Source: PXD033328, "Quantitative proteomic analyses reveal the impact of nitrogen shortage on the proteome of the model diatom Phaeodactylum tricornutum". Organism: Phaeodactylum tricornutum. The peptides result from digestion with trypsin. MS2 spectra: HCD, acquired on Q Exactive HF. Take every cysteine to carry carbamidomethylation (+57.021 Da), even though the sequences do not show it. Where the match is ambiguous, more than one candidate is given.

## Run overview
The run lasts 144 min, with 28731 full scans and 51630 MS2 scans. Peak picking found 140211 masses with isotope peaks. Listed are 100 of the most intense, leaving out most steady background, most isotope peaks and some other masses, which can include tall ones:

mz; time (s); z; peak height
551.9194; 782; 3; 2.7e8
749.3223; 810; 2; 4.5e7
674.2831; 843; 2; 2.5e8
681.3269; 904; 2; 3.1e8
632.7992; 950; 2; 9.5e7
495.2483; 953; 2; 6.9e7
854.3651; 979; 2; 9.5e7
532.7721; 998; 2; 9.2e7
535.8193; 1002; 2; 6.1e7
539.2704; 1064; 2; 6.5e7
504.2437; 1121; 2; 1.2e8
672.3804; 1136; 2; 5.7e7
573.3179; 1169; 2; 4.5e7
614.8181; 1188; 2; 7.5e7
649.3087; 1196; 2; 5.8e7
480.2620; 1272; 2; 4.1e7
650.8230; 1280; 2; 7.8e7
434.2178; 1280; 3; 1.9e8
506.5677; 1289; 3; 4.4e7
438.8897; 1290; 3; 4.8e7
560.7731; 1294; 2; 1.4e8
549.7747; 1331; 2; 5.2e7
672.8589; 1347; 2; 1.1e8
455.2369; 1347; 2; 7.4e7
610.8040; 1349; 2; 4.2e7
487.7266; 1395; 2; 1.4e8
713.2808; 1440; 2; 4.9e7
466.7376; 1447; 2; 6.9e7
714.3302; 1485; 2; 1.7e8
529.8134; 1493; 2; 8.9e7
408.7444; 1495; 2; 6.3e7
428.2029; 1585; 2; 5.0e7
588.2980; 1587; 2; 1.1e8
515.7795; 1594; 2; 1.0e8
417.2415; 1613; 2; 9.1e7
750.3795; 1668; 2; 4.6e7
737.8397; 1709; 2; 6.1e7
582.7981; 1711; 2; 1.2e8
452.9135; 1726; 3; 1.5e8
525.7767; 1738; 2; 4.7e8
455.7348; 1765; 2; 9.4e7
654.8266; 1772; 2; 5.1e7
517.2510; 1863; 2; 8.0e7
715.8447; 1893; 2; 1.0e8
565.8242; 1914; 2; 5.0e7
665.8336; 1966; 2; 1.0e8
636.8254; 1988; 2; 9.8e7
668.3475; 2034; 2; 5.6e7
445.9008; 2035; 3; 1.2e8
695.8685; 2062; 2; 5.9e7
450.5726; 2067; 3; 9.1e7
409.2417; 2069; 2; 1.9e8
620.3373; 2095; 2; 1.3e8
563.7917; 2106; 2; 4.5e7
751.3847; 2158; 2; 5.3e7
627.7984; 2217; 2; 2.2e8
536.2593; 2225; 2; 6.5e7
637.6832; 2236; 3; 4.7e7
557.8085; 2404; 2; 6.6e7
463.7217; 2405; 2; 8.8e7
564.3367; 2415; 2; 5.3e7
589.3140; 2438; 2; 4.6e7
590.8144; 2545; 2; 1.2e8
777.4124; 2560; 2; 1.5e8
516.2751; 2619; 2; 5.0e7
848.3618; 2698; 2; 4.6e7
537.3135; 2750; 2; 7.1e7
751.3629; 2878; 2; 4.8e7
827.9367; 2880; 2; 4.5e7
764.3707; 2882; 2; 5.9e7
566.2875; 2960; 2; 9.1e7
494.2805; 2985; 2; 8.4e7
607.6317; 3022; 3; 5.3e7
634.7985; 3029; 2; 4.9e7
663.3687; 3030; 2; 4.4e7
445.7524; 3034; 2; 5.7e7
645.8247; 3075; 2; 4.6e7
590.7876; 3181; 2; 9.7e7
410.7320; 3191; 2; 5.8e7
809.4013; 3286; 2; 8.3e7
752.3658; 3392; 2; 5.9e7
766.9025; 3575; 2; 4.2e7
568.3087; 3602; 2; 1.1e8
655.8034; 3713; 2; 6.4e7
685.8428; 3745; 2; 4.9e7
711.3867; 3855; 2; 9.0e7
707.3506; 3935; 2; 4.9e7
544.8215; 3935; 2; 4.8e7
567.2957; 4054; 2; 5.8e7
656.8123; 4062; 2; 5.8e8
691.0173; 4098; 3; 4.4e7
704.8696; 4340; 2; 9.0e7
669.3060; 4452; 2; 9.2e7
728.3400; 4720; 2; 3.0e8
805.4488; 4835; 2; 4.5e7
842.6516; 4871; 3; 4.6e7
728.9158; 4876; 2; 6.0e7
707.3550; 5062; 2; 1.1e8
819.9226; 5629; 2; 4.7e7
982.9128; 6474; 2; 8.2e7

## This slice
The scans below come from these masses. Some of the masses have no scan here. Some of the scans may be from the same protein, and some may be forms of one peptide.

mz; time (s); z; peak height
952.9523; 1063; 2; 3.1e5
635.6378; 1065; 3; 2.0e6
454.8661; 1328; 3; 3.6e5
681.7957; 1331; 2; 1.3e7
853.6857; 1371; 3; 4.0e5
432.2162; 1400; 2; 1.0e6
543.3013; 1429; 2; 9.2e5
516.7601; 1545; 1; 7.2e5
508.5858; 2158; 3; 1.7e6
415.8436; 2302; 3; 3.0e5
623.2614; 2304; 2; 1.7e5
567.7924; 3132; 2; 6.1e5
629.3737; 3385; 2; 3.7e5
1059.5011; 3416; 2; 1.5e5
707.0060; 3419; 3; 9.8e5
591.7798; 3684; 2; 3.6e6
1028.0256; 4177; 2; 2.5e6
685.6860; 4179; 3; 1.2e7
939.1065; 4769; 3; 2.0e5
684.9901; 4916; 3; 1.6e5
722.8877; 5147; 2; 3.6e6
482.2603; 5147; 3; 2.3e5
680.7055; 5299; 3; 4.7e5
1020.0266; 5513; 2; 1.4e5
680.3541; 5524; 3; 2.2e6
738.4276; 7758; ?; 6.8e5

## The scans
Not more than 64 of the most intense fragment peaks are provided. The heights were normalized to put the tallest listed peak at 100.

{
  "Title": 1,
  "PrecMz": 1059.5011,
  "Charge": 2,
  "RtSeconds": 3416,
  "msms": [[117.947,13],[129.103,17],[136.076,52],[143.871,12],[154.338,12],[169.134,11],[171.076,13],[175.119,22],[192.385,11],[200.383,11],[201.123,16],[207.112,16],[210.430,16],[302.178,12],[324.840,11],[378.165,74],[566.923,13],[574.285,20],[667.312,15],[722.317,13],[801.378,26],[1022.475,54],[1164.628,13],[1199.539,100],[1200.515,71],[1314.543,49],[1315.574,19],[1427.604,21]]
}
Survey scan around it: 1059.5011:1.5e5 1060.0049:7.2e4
Assignments: y1 (175.119), y7 (801.378), y11 (1199.539), y12 (1314.543), b3 (378.165), b5-18 (574.285), TV internal (201.123), Y immonium (136.076)
Peptide candidates: {"VYDITVLDGPEDTEGTTHR": "90%"}
From: Large ribosomal subunit protein bL25 L25 domain-containing protein (PTTT1_LOCUS27224, A0A8J9TEF3)

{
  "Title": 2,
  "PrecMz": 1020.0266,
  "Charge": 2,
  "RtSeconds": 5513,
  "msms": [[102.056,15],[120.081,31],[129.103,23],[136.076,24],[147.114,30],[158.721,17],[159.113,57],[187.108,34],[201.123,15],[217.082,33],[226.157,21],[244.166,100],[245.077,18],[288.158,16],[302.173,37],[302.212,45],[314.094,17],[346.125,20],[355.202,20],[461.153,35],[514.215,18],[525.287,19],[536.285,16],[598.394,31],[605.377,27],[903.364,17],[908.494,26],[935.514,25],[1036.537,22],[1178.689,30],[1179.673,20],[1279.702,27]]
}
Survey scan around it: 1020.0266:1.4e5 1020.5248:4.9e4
Assignments: y1 (147.114), y2 (244.166), y5 (598.394), y11 (1178.689), y12 (1279.702), b2 (187.108), b3 (288.158), y1-18 (129.103), y2-18 (226.157), y3-17 (355.202), b5-18 (514.215), a2 (159.113), VT internal (201.123), TD internal (217.082), DE internal (245.077), TDE internal (346.125), TDED internal (461.153), E immonium (102.056)
Peptide candidates: {"SVTDEDLTAMAGHILLQPK": "90%"}
From: Photosystem II extrinsic protein V (psbV, A0T0C6)

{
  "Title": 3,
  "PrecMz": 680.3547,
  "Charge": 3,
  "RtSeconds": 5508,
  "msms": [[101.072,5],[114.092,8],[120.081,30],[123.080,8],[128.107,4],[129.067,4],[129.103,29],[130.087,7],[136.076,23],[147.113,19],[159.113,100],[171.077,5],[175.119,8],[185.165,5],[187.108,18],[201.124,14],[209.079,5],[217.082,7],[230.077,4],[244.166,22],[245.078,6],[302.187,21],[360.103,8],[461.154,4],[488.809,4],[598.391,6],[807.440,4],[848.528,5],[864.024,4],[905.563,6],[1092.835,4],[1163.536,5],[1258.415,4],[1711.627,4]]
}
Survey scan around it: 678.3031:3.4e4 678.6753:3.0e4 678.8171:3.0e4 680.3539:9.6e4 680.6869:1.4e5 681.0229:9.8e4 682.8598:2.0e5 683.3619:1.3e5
Same neutral mass as scan 2, at another charge and at about the same time. Shared peaks include scan 2's b2, y1, y2 and y5.
Assignments: y1 (147.113), y2 (244.166), y5 (598.391), y7 (848.528), y8 (905.563), y9^2+ (488.809), b2 (187.108), y1-18 (129.103), y1-17 (130.087), a2 (159.113), AG internal (129.067), VT internal (201.124), TD internal (217.082), DE internal (245.078), DED internal (360.103), TDED internal (461.154), Q immonium (101.072)
Peptide candidates: {"SVTDEDLTAMAGHILLQPK": "90%"}
From: Photosystem II extrinsic protein V (psbV, A0T0C6)

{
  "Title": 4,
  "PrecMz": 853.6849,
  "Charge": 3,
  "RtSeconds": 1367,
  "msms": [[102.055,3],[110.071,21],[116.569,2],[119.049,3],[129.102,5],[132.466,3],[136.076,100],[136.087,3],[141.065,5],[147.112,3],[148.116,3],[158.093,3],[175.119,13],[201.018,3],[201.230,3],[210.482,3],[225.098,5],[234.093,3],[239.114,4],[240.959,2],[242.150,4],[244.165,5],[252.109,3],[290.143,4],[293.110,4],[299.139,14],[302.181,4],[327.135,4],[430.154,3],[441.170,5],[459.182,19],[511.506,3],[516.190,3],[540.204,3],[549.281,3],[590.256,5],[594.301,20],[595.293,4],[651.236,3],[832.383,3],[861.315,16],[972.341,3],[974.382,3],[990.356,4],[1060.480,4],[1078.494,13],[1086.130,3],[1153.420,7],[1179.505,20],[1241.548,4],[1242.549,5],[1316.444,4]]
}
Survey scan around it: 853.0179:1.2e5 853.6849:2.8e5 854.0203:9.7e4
Assignments: y4 (459.182), y8 (861.315), y9 (990.356), y10 (1153.420), b2 (242.150), b5 (594.301), b10 (1078.494), b11 (1241.548), y4-18 (441.170), y9-18 (972.341), b10-18 (1060.480), HS internal (225.098), TH internal (239.114), HN internal (252.109), EY internal (293.110), YY-28 internal (299.139), YY internal (327.135), E immonium (102.055), H immonium (110.071), Y immonium (136.076), b11 isotope (1242.549)
Peptide candidates: {"LQTHNPGNSEYYYEGDTEHSSE picked at isotope +2": "90%"}
From: PLD phosphodiesterase domain-containing protein (PHATRDRAFT_46400, B7G133)

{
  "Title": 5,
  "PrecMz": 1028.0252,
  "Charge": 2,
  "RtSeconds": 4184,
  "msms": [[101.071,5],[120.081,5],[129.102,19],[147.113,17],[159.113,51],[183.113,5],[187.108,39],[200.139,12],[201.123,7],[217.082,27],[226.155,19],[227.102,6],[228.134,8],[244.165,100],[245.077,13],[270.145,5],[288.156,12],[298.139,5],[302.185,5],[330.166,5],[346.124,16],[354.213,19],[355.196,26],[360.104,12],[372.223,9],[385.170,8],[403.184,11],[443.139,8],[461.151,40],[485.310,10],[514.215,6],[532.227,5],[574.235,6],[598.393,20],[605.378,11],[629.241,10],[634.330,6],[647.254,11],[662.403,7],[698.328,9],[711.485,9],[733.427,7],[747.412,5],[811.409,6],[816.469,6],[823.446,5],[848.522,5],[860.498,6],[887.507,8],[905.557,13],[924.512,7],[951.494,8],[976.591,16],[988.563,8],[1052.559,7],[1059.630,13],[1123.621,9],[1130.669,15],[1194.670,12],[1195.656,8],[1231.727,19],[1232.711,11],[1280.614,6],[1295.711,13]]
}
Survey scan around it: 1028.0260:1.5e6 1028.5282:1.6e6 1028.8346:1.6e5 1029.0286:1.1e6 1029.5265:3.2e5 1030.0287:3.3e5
Relative to scan 3, the neutral mass is about 15.99 Da heavier. The peaks in common include that scan's b2, y1, y2, y5, y7 and y8.
Assignments: y1 (147.113), y2 (244.165), y3 (372.223), y4 (485.310), y5 (598.393), y6 (711.485), y7 (848.522), y8 (905.557), y9 (976.591), y10 (1123.621), y11 (1194.670), y12 (1295.711), b2 (187.108), b3 (288.156), b4 (403.184), b5 (532.227), b6 (647.254), y1-18 (129.102), y2-18 (226.155), y3-18 (354.213), y3-17 (355.196), y10-64 (1059.630), y11-64 (1130.669), b3-18 (270.145), b4-18 (385.170), b5-18 (514.215), b6-18 (629.241), a2 (159.113), VT-18 internal (183.113), VT internal (201.123), TD internal (217.082), DE internal (245.077), DLT internal (330.166), TDE internal (346.124), DED internal (360.104), TDED internal (461.151), Q immonium (101.071)
Peptide candidates: {"SVTDEDLTAM(ox)AGHILLQPK": "99%"}
From: Photosystem II extrinsic protein V (psbV, A0T0C6)

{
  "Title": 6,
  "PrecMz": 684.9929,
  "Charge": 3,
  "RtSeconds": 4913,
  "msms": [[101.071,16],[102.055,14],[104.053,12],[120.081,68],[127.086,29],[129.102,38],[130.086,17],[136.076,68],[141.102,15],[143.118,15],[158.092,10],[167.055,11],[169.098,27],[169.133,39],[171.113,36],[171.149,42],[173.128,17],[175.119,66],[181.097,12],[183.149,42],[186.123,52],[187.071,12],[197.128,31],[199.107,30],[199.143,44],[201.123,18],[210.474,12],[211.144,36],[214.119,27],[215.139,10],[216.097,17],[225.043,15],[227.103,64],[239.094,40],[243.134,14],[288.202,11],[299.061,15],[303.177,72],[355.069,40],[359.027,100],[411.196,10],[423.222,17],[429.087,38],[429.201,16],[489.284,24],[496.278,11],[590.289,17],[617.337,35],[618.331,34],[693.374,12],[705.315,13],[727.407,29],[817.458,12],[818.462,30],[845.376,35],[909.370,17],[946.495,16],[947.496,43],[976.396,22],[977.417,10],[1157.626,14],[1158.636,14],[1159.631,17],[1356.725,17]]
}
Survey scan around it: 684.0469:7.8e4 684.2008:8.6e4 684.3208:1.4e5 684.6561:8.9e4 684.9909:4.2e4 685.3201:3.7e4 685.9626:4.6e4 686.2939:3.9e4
Assignments: none made
Peptide candidates: none found

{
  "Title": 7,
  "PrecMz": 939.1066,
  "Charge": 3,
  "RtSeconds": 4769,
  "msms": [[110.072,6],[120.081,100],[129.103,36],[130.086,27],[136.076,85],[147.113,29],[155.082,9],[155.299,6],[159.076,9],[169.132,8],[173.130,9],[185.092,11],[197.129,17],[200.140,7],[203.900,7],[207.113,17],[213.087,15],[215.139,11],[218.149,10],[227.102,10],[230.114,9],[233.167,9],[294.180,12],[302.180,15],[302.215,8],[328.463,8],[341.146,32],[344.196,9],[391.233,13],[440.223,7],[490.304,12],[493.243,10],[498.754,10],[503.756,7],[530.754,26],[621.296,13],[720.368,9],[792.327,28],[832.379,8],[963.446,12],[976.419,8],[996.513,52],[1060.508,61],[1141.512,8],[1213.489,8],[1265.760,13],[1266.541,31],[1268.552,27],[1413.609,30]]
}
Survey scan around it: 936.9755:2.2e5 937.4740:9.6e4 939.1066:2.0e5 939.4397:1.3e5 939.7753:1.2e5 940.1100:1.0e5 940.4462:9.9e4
Assignments: y1 (147.113), y2 (218.149), y4 (493.243), y5 (621.296), y6 (720.368), y8 (963.446), y9 (1060.508), y9^2+ (530.754), b7 (792.327), b11 (1266.541), b12 (1413.609), y1-18 (129.103), y1-17 (130.086), y2-18 (200.140), y9-64 (996.513), y9-64^2+ (498.754), a2 (207.113), GT internal (159.076), PD-28 internal (185.092), LT-18 internal (197.129), PD internal (213.087), LT internal (215.139), TGA internal (230.114), PDQ internal (341.146), H immonium (110.072), F immonium (120.081), Y immonium (136.076)
Peptide candidates: {"AYGTDFHPDYVFLTGAPDQVQQM(ox)AK": "90%"}
From: Thioredoxin domain-containing protein (PTTT1_LOCUS21032, A0A8J9SL63)

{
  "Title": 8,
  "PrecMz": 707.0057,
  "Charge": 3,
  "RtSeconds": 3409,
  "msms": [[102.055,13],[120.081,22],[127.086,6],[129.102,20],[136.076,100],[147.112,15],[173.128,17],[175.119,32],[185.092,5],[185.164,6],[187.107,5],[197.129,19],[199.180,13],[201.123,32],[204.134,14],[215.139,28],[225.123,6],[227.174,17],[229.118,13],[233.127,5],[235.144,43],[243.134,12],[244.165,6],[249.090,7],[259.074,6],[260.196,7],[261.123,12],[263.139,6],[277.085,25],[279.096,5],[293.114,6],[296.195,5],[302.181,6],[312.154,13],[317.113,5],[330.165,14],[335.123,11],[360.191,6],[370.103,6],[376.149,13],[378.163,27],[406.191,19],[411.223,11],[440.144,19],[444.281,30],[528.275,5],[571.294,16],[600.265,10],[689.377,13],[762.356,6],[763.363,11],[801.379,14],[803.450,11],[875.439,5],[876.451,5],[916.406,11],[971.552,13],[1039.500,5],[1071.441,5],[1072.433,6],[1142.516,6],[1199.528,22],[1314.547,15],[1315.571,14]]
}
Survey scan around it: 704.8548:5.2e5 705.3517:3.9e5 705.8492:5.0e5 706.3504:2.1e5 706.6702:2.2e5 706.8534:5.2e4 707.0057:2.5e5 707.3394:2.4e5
Assignments: y1 (175.119), y5 (571.294), y7 (801.379), y8 (916.406), y10 (1142.516), y11 (1199.528), y11^2+ (600.265), y12 (1314.547), b2 (263.139), b3 (378.163), a2 (235.144), DIT-18 internal (312.154), DIT internal (330.165), E immonium (102.055), Y immonium (136.076)
Peptide candidates: {"VYDITVLDGPEDTEGTTHR picked at isotope +1": "99%"}
From: Large ribosomal subunit protein bL25 L25 domain-containing protein (PTTT1_LOCUS27224, A0A8J9TEF3)

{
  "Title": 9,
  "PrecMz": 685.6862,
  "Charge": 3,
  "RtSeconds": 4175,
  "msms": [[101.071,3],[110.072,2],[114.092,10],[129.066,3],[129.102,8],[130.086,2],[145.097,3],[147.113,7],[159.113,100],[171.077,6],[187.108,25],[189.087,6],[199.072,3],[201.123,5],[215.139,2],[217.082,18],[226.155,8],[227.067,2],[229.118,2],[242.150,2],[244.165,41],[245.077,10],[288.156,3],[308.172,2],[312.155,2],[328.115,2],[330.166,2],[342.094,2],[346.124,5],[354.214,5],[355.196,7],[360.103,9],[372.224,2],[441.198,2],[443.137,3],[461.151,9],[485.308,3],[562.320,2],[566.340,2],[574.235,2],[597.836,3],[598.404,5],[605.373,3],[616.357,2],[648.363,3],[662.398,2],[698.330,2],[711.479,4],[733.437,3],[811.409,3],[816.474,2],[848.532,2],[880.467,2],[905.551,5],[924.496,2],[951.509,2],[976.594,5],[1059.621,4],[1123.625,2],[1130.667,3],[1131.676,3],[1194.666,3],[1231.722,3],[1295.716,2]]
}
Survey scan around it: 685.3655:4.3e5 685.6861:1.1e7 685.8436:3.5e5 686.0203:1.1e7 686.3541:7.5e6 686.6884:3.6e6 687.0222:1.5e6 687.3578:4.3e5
Same neutral mass as scan 5, at another charge and at about the same time. Shared peaks include that scan's y4, y6, y7, y8, y9, y10, y11 and y12.
Assignments: y1 (147.113), y2 (244.165), y3 (372.224), y4 (485.308), y6 (711.479), y7 (848.532), y8 (905.551), y9 (976.594), y10 (1123.625), y10^2+ (562.320), y11 (1194.666), y11^2+ (597.836), y12 (1295.716), y12^2+ (648.363), b2 (187.108), b3 (288.156), y1-18 (129.102), y1-17 (130.086), y2-18 (226.155), y3-18 (354.214), y3-17 (355.196), y11-64 (1130.667), y12-64 (1231.722), y12-64^2+ (616.357), a2 (159.113), AG internal (129.066), TD-28 internal (189.087), TD-18 internal (199.072), VT internal (201.123), LT internal (215.139), TD internal (217.082), DE-18 internal (227.067), DL internal (229.118), LQ internal (242.150), DE internal (245.077), GHI internal (308.172), DLT-18 internal (312.155), TDE-18 internal (328.115), DLT internal (330.166), DED-18 internal (342.094), TDE internal (346.124), DED internal (360.103), TDED internal (461.151), Q immonium (101.071), H immonium (110.072), y11-64 isotope (1131.676)
Peptide candidates: {"SVTDEDLTAM(ox)AGHILLQPK": "99%"}
From: Photosystem II extrinsic protein V (psbV, A0T0C6)

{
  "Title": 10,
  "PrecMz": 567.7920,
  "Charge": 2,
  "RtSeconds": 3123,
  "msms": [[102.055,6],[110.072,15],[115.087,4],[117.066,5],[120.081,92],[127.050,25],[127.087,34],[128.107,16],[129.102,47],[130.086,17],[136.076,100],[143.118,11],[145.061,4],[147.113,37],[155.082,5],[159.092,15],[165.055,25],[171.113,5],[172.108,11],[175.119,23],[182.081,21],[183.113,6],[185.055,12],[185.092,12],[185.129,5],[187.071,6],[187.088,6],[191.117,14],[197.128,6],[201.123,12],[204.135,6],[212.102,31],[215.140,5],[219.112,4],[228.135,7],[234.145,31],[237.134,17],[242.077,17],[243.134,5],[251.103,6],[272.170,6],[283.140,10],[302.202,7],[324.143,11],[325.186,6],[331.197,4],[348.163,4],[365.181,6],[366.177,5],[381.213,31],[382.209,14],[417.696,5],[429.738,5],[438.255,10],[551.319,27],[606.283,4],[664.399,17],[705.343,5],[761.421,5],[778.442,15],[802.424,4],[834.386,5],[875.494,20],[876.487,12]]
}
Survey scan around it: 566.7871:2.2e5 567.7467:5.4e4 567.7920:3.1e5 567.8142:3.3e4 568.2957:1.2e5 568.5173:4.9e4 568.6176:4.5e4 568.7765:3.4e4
Assignments: y1 (147.113), y2 (234.145), y3 (381.213), y5 (551.319), y6 (664.399), y7 (778.442), y8 (875.494), y8^2+ (438.255), b2 (145.061), y1-18 (129.102), y1-17 (130.086), y7-17 (761.421), y8-17^2+ (429.738), b2-18 (127.050), b3-18 (242.077), a2 (117.066), PNL internal (325.186), PNLG internal (382.209), F immonium (120.081)
Peptide candidates: {"GSDPNLGIFSK": "99%"}
From: Large ribosomal subunit protein bL25 L25 domain-containing protein (PTTT1_LOCUS27224, A0A8J9TEF3)

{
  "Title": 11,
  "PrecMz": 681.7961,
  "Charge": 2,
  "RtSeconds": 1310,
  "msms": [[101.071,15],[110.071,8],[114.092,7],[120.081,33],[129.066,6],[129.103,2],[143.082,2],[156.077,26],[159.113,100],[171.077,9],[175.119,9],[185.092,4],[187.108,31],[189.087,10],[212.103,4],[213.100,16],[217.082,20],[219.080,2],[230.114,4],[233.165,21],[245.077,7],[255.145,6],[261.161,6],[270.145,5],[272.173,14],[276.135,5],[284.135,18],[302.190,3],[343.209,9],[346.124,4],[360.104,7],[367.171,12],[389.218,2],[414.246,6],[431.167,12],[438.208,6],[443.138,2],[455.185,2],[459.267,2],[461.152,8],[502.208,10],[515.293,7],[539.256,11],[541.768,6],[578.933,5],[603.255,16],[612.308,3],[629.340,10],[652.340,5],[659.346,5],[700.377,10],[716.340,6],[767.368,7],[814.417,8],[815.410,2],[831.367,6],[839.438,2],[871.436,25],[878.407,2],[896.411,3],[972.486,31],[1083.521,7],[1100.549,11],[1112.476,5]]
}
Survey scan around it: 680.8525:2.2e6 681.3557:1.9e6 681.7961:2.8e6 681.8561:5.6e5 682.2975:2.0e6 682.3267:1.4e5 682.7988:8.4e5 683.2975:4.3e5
Relative to scan 5, the neutral mass is about 692.46 Da lighter. The peaks in common include that scan's b2. Moved by the same mass: scan 5's y8 to 213.100 (y2 here), y9 to 284.135 (y3 here), y10 to 431.167 (y4 here), y11 to 502.208 (y5 here), y12 to 603.255 (y6 here).
Assignments: y1 (156.077), y2 (213.100), y3 (284.135), y4 (431.167), y5 (502.208), y6 (603.255), y7 (716.340), y8 (831.367), b2 (187.108), y4-64 (367.171), y5-64 (438.208), y6-64 (539.256), y7-64 (652.340), y8-64 (767.368), y9-64 (896.411), b3-18 (270.145), a2 (159.113), TDE internal (346.124), DED internal (360.104), TDED internal (461.152), H immonium (110.071)
Peptide candidates: {"SVTDEDLTAM(ox)AGH": "99%"}
From: Photosystem II extrinsic protein V (psbV, A0T0C6)

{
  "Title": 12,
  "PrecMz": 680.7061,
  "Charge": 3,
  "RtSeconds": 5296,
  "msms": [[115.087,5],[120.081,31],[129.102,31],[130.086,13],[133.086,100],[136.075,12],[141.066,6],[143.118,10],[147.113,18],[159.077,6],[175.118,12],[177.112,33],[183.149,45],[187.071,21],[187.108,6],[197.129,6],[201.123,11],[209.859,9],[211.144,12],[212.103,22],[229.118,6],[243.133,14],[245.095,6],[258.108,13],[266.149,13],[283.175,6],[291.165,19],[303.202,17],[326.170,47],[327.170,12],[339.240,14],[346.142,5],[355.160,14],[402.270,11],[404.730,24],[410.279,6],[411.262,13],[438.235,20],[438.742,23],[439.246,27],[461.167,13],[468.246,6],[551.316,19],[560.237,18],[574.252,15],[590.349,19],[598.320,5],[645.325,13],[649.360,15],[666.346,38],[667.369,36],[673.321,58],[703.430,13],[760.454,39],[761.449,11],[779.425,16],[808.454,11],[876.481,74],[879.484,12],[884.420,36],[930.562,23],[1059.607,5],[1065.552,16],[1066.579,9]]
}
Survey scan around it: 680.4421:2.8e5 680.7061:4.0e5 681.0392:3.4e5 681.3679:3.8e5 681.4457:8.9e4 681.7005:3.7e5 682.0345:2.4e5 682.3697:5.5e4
Assignments: y1 (147.113), y3 (291.165), y4 (438.235), y5 (551.316), y6 (666.346), y7 (779.425), y8 (876.481), y8^2+ (438.742), b2 (187.071), b3 (258.108), b4 (355.160), b5 (468.246), b7 (667.369), b11 (1065.552), y1-18 (129.102), y1-17 (130.086), y2-17 (187.108), b7-18 (649.360), a2 (159.077), PID internal (326.170), PIK internal (339.240), F immonium (120.081)
Peptide candidates: {"ADAPIKAPVSDVPIDLFSGK": "99%"}
From: Plant heme peroxidase family profile domain-containing protein (PHATRDRAFT_48286, B7G6L6)
Apparently also in the isolation window: VPM(ox)TDIPNVEGLGLSTVGVK, 3+, precursor 681.37. Ions: b2 (197.129), y3 (303.202), y4 (402.270), b5 (560.237), y6 (590.349), b6 (673.321), y7 (703.430), y8 (760.454), b8 (884.420), y10 (930.562), y11 (1059.607)

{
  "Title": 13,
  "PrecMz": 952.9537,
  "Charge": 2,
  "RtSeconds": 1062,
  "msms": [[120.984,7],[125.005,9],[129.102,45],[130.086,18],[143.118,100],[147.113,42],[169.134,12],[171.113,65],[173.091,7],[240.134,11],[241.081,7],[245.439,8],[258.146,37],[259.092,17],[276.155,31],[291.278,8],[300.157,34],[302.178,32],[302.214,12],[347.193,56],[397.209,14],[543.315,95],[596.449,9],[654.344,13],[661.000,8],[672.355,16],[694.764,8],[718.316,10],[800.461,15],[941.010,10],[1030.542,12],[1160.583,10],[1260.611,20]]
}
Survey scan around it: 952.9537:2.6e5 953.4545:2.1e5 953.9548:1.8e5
Assignments: y1 (147.113), y2 (276.155), y3 (347.193), y5 (543.315), y6 (672.355), y7 (800.461), y9 (1030.542), b2 (171.113), b3 (300.157), y1-18 (129.102), y1-17 (130.086), y2-18 (258.146), y6-18 (654.344), a2 (143.118), EE-18 internal (241.081), EE internal (259.092), EPVA internal (397.209)
Peptide candidates: {"GLEEDTTETEKEPVAEK": "99%"}
From: Large ribosomal subunit protein bL25 L25 domain-containing protein (PTTT1_LOCUS27224, A0A8J9TEF3)

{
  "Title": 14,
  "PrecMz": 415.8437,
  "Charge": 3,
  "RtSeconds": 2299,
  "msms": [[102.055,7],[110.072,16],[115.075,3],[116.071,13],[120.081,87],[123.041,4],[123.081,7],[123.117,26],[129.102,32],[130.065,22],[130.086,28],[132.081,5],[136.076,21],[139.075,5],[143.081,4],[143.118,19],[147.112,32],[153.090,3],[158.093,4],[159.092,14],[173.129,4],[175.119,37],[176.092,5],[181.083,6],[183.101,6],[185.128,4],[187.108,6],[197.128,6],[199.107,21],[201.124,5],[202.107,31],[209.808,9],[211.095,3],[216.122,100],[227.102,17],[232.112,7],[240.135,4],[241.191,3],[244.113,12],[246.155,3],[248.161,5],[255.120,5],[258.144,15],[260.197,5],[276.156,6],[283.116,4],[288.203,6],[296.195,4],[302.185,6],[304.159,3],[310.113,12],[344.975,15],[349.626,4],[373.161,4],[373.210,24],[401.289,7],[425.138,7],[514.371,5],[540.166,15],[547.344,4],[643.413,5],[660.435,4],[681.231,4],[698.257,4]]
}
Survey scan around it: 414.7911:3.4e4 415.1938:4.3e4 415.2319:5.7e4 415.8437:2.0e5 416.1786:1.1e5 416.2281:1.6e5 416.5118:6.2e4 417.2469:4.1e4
Assignments: y1 (147.112), y2 (276.156), y3 (373.210), y3^2+ (187.108), b3 (310.113), b4 (425.138), b5 (540.166), y1-18 (129.102), y1-17 (130.086), y2-18 (258.144), E immonium (102.055), H immonium (110.072), F immonium (120.081), W immonium (159.092)
Peptide candidates: {"DGHDDWFPEK": "99%"}
From: PLD phosphodiesterase domain-containing protein (PHATRDRAFT_46400, B7G133)

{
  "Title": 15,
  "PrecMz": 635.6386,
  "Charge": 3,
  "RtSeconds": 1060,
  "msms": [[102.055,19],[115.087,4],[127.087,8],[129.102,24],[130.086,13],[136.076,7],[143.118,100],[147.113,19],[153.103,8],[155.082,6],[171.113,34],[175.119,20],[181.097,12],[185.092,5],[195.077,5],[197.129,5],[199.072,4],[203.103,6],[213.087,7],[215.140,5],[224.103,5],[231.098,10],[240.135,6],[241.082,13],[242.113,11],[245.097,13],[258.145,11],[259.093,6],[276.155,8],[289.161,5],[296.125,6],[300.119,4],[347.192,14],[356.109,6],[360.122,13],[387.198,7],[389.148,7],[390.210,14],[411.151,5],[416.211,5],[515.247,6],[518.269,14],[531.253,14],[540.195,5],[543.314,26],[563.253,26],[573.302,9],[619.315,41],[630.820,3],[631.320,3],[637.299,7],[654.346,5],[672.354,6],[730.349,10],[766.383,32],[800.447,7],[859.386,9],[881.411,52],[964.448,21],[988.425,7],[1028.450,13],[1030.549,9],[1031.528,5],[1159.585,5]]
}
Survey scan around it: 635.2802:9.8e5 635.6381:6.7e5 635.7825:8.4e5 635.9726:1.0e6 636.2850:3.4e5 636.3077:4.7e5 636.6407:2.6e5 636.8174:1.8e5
The same neutral mass as scan 13, in a different charge state and at about the same time. Recurring here: scan 13's b2, y1, y2, y3, y5, y6, y7 and y9.
Assignments: y1 (147.113), y2 (276.155), y3 (347.192), y5 (543.314), y6 (672.354), y7 (800.447), y9 (1030.549), y10 (1159.585), y11^2+ (630.820), b2 (171.113), y1-18 (129.102), y1-17 (130.086), y2-18 (258.145), y6-18 (654.346), y13-17^2+ (730.349), y15-17^2+ (859.386), b2-18 (153.103), a2 (143.118), E immonium (102.055), y11^2+ isotope (631.320)
Peptide candidates: {"GLEEDTTETEKEPVAEK": "99%"}
From: Large ribosomal subunit protein bL25 L25 domain-containing protein (PTTT1_LOCUS27224, A0A8J9TEF3)
Apparently also in the isolation window: SGPM(ox)DFTQTNR, 2+, precursor 635.28. Ions: y1 (175.119), b3 (242.113), y2 (289.161), b4 (389.148), y3 (390.210), y4 (518.269), y5 (619.315), y6 (766.383), y7 (881.411), y8 (1028.450)

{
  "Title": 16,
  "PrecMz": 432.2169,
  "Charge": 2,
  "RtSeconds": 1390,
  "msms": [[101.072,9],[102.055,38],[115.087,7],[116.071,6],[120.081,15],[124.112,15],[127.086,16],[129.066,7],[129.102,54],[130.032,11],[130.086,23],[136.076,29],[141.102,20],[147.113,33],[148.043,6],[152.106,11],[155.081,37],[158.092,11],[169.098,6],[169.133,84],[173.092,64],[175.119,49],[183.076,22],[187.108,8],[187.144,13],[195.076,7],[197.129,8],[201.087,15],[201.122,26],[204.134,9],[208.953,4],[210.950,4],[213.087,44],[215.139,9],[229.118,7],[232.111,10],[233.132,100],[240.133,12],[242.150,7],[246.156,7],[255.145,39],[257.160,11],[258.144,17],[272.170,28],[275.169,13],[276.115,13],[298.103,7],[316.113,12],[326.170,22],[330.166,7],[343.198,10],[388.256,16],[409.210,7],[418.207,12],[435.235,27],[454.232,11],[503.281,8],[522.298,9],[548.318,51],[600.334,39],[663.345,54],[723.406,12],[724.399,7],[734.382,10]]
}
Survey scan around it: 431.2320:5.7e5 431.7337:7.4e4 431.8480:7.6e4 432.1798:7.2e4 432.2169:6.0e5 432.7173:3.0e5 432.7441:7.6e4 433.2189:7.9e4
Assignments: y1 (175.119), y2 (272.170), y3 (435.235), y4 (548.318), y5 (663.345), y6 (734.382), b2 (201.087), b3 (316.113), y1-17 (158.092), y2-17 (255.145), y3-17 (418.207), b2-18 (183.076), b3-18 (298.103), a1 (102.055), a2 (173.092), Y immonium (136.076)
Peptide candidates: {"(ac)-SADIYPR": "85%", "something else": "15%"}
From: Photosystem II extrinsic protein V (psbV, A0T0C6)

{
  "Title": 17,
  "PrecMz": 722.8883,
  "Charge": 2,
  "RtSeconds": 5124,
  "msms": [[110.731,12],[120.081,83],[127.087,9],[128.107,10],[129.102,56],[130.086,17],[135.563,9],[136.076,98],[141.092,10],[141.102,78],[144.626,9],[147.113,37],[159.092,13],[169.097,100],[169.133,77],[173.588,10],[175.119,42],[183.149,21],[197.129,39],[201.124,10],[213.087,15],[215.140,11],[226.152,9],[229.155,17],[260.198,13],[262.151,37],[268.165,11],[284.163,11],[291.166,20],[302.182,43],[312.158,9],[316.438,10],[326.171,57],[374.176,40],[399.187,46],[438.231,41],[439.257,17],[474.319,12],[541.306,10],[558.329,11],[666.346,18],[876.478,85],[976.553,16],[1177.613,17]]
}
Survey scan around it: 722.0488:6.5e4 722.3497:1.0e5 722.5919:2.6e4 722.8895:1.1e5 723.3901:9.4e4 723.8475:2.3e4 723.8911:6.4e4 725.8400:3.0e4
Relative to scan 12, the neutral mass is about 595.33 Da lighter. The peaks in common include that scan's y1, y3, y4 and y8.
Assignments: y1 (147.113), y3 (291.166), y4 (438.231), y8 (876.478), y11 (1177.613), b2 (169.097), b3 (268.165), b7 (666.346), y1-18 (129.102), y1-17 (130.086), a2 (141.102), PVS internal (284.163), DVP internal (312.158), PID internal (326.171), PVSD internal (399.187), PIDL internal (439.257), F immonium (120.081)
Peptide candidates: {"APVSDVPIDLFSGK": "99%"}
From: Plant heme peroxidase family profile domain-containing protein (PHATRDRAFT_48286, B7G6L6)

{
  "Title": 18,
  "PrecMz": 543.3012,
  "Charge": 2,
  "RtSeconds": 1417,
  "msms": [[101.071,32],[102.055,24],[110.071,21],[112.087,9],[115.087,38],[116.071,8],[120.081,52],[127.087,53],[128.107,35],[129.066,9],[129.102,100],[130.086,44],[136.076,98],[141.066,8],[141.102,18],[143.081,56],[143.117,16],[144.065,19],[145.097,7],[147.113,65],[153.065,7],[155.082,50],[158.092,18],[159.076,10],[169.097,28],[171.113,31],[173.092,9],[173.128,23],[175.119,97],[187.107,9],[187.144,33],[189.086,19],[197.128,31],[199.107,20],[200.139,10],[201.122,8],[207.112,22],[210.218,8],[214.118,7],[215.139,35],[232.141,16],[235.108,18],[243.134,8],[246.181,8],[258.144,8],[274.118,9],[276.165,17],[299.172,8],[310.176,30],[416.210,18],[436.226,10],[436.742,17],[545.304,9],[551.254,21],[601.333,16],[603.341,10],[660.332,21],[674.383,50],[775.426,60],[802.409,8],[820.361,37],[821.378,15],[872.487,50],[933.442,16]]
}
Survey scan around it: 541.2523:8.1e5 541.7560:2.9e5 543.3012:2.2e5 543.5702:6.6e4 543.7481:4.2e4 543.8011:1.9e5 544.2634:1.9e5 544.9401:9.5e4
Assignments: y1 (175.119), y5 (603.341), y6 (674.383), y7 (775.426), y8 (872.487), y8^2+ (436.742), b2 (143.081), b3 (214.118), y1-17 (158.092), a2 (115.087), E immonium (102.055), R-17 immonium (112.087)
Peptide candidates: {"AAAPTASEIVR": "99%"}
From: DUF1995 domain-containing protein (PHATRDRAFT_38149, B7G530)

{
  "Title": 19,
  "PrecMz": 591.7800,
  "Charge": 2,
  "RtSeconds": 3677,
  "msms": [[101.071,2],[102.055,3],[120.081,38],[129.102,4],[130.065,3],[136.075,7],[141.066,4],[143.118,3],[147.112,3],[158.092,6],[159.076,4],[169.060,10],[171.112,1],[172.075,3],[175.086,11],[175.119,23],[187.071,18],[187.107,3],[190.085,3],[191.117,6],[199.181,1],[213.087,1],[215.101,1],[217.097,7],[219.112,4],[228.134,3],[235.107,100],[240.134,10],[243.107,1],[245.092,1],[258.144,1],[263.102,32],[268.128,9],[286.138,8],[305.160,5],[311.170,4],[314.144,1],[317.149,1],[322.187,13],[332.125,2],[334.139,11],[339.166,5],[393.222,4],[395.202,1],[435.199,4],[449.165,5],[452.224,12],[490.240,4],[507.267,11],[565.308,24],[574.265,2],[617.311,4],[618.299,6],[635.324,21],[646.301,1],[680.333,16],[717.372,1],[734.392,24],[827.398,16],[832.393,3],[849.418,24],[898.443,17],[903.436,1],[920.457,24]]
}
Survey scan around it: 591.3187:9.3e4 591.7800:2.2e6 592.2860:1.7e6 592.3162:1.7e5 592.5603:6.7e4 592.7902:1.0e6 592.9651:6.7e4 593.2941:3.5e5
Assignments: y1 (175.119), y2 (322.187), y3 (393.222), y4 (507.267), y5 (635.324), y6 (734.392), y7 (849.418), y8 (920.457), b2 (263.102), b3 (334.139), b4 (449.165), y1-17 (158.092), y2-17 (305.160), y4-17 (490.240), y5-17 (618.299), y6-17 (717.372), y7-17 (832.393), y8-17 (903.436), b2-18 (245.092), a2 (235.107), DV-28 internal (187.107), FA-28 internal (191.117), DV internal (215.101), FA internal (219.112), VQ internal (228.134), QN internal (243.107), QNA internal (314.144), Q immonium (101.071), F immonium (120.081)
Peptide candidates: {"DFADVQNAFR": "99%"}
From: Plant heme peroxidase family profile domain-containing protein (PHATRDRAFT_48286, B7G6L6)
Apparently also in the isolation window: EGVAFDIGGYR, 2+, precursor 592.29. Ions: b2 (187.071), b3 (286.138), y3 (395.202), y4 (452.224), y5 (565.308), y6 (680.333), y7 (827.398), y8 (898.443)

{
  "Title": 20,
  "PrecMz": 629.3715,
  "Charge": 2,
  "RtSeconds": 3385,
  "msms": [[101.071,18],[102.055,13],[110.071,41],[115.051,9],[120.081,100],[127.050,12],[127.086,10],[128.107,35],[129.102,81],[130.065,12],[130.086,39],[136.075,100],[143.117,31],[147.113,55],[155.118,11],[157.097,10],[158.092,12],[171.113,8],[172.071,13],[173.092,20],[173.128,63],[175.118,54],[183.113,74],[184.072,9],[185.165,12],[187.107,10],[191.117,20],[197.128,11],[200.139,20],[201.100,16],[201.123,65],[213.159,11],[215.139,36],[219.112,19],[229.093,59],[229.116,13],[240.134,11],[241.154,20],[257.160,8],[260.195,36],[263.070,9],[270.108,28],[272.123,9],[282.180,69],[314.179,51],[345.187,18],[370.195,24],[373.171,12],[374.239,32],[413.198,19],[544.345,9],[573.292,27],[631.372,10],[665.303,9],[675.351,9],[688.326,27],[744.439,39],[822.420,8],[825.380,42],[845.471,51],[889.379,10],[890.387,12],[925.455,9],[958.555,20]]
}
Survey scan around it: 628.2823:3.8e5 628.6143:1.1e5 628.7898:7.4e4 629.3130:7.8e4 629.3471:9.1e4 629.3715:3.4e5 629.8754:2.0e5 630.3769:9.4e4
Assignments: y1 (147.113), y2 (260.195), y3 (374.239), y5 (544.345), y8 (845.471), y9 (958.555), b2 (201.123), y1-18 (129.102), y1-17 (130.086), b2-18 (183.113), b3-18 (282.180), a2 (173.128), AEA internal (272.123), TAEA internal (373.171), E immonium (102.055)
Peptide candidates: {"VTVLTAEAVNLK": "99%"}
From: DUF1995 domain-containing protein (PHATRDRAFT_40199, B7GAR8)

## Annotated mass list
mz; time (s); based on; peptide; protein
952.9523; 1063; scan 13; GLEEDTTETEKEPVAEK; Large ribosomal subunit protein bL25 L25 domain-containing protein (A0A8J9TEF3)
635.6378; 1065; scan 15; GLEEDTTETEKEPVAEK; Large ribosomal subunit protein bL25 L25 domain-containing protein (A0A8J9TEF3)
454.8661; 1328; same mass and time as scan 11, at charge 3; SVTDEDLTAM(ox)AGH; psbV
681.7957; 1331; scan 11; SVTDEDLTAM(ox)AGH; psbV
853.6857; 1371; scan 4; LQTHNPGNSEYYYEGDTEHSSE picked at isotope +2; PLD phosphodiesterase domain-containing protein (B7G133)
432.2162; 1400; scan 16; (ac)-SADIYPR; psbV
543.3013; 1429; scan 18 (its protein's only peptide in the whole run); AAAPTASEIVR; DUF1995 domain-containing protein (B7G530) (rests on one peptide)
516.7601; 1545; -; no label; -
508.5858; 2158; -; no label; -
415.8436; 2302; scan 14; DGHDDWFPEK; PLD phosphodiesterase domain-containing protein (B7G133)
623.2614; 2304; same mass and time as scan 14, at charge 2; DGHDDWFPEK; PLD phosphodiesterase domain-containing protein (B7G133)
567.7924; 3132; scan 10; GSDPNLGIFSK; Large ribosomal subunit protein bL25 L25 domain-containing protein (A0A8J9TEF3)
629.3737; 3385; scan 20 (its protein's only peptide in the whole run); VTVLTAEAVNLK; DUF1995 domain-containing protein (B7GAR8) (rests on one peptide)
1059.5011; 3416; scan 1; VYDITVLDGPEDTEGTTHR; Large ribosomal subunit protein bL25 L25 domain-containing protein (A0A8J9TEF3)
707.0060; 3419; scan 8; VYDITVLDGPEDTEGTTHR picked at isotope +1; Large ribosomal subunit protein bL25 L25 domain-containing protein (A0A8J9TEF3)
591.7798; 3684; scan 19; DFADVQNAFR; Plant heme peroxidase family profile domain-containing protein (B7G6L6)
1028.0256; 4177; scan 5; SVTDEDLTAM(ox)AGHILLQPK; psbV
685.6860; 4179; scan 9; SVTDEDLTAM(ox)AGHILLQPK; psbV
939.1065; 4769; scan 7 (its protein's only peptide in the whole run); AYGTDFHPDYVFLTGAPDQVQQM(ox)AK; Thioredoxin domain-containing protein (A0A8J9SL63) (rests on one peptide)
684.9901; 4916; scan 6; no label; -
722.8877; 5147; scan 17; APVSDVPIDLFSGK; Plant heme peroxidase family profile domain-containing protein (B7G6L6)
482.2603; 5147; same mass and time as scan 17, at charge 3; APVSDVPIDLFSGK; Plant heme peroxidase family profile domain-containing protein (B7G6L6)
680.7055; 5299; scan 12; ADAPIKAPVSDVPIDLFSGK; Plant heme peroxidase family profile domain-containing protein (B7G6L6)
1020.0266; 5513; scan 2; SVTDEDLTAMAGHILLQPK; psbV
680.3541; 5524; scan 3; SVTDEDLTAMAGHILLQPK; psbV
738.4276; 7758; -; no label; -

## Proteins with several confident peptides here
- Scans 1, 8, 10, 13 and 15: 3 peptides of Large ribosomal subunit protein bL25 L25 domain-containing protein (PTTT1_LOCUS27224, A0A8J9TEF3). These scans cover residues 85-95, 125-143 and 262-278 of its 278 residues.
- Scans 2, 3, 5, 9, 11 and 16: 3 peptides of Photosystem II extrinsic protein V (psbV, A0T0C6). These scans cover residues 123-129 and 132-150 of its 163 residues.
- Scans 4 and 14: 2 peptides of PLD phosphodiesterase domain-containing protein (PHATRDRAFT_46400, B7G133). These scans cover residues 81-90 and 546-567 of its 567 residues.
- Scans 12, 17 and 19: 3 peptides of Plant heme peroxidase family profile domain-containing protein (PHATRDRAFT_48286, B7G6L6). These scans cover residues 200-219 and 221-230 of its 428 residues.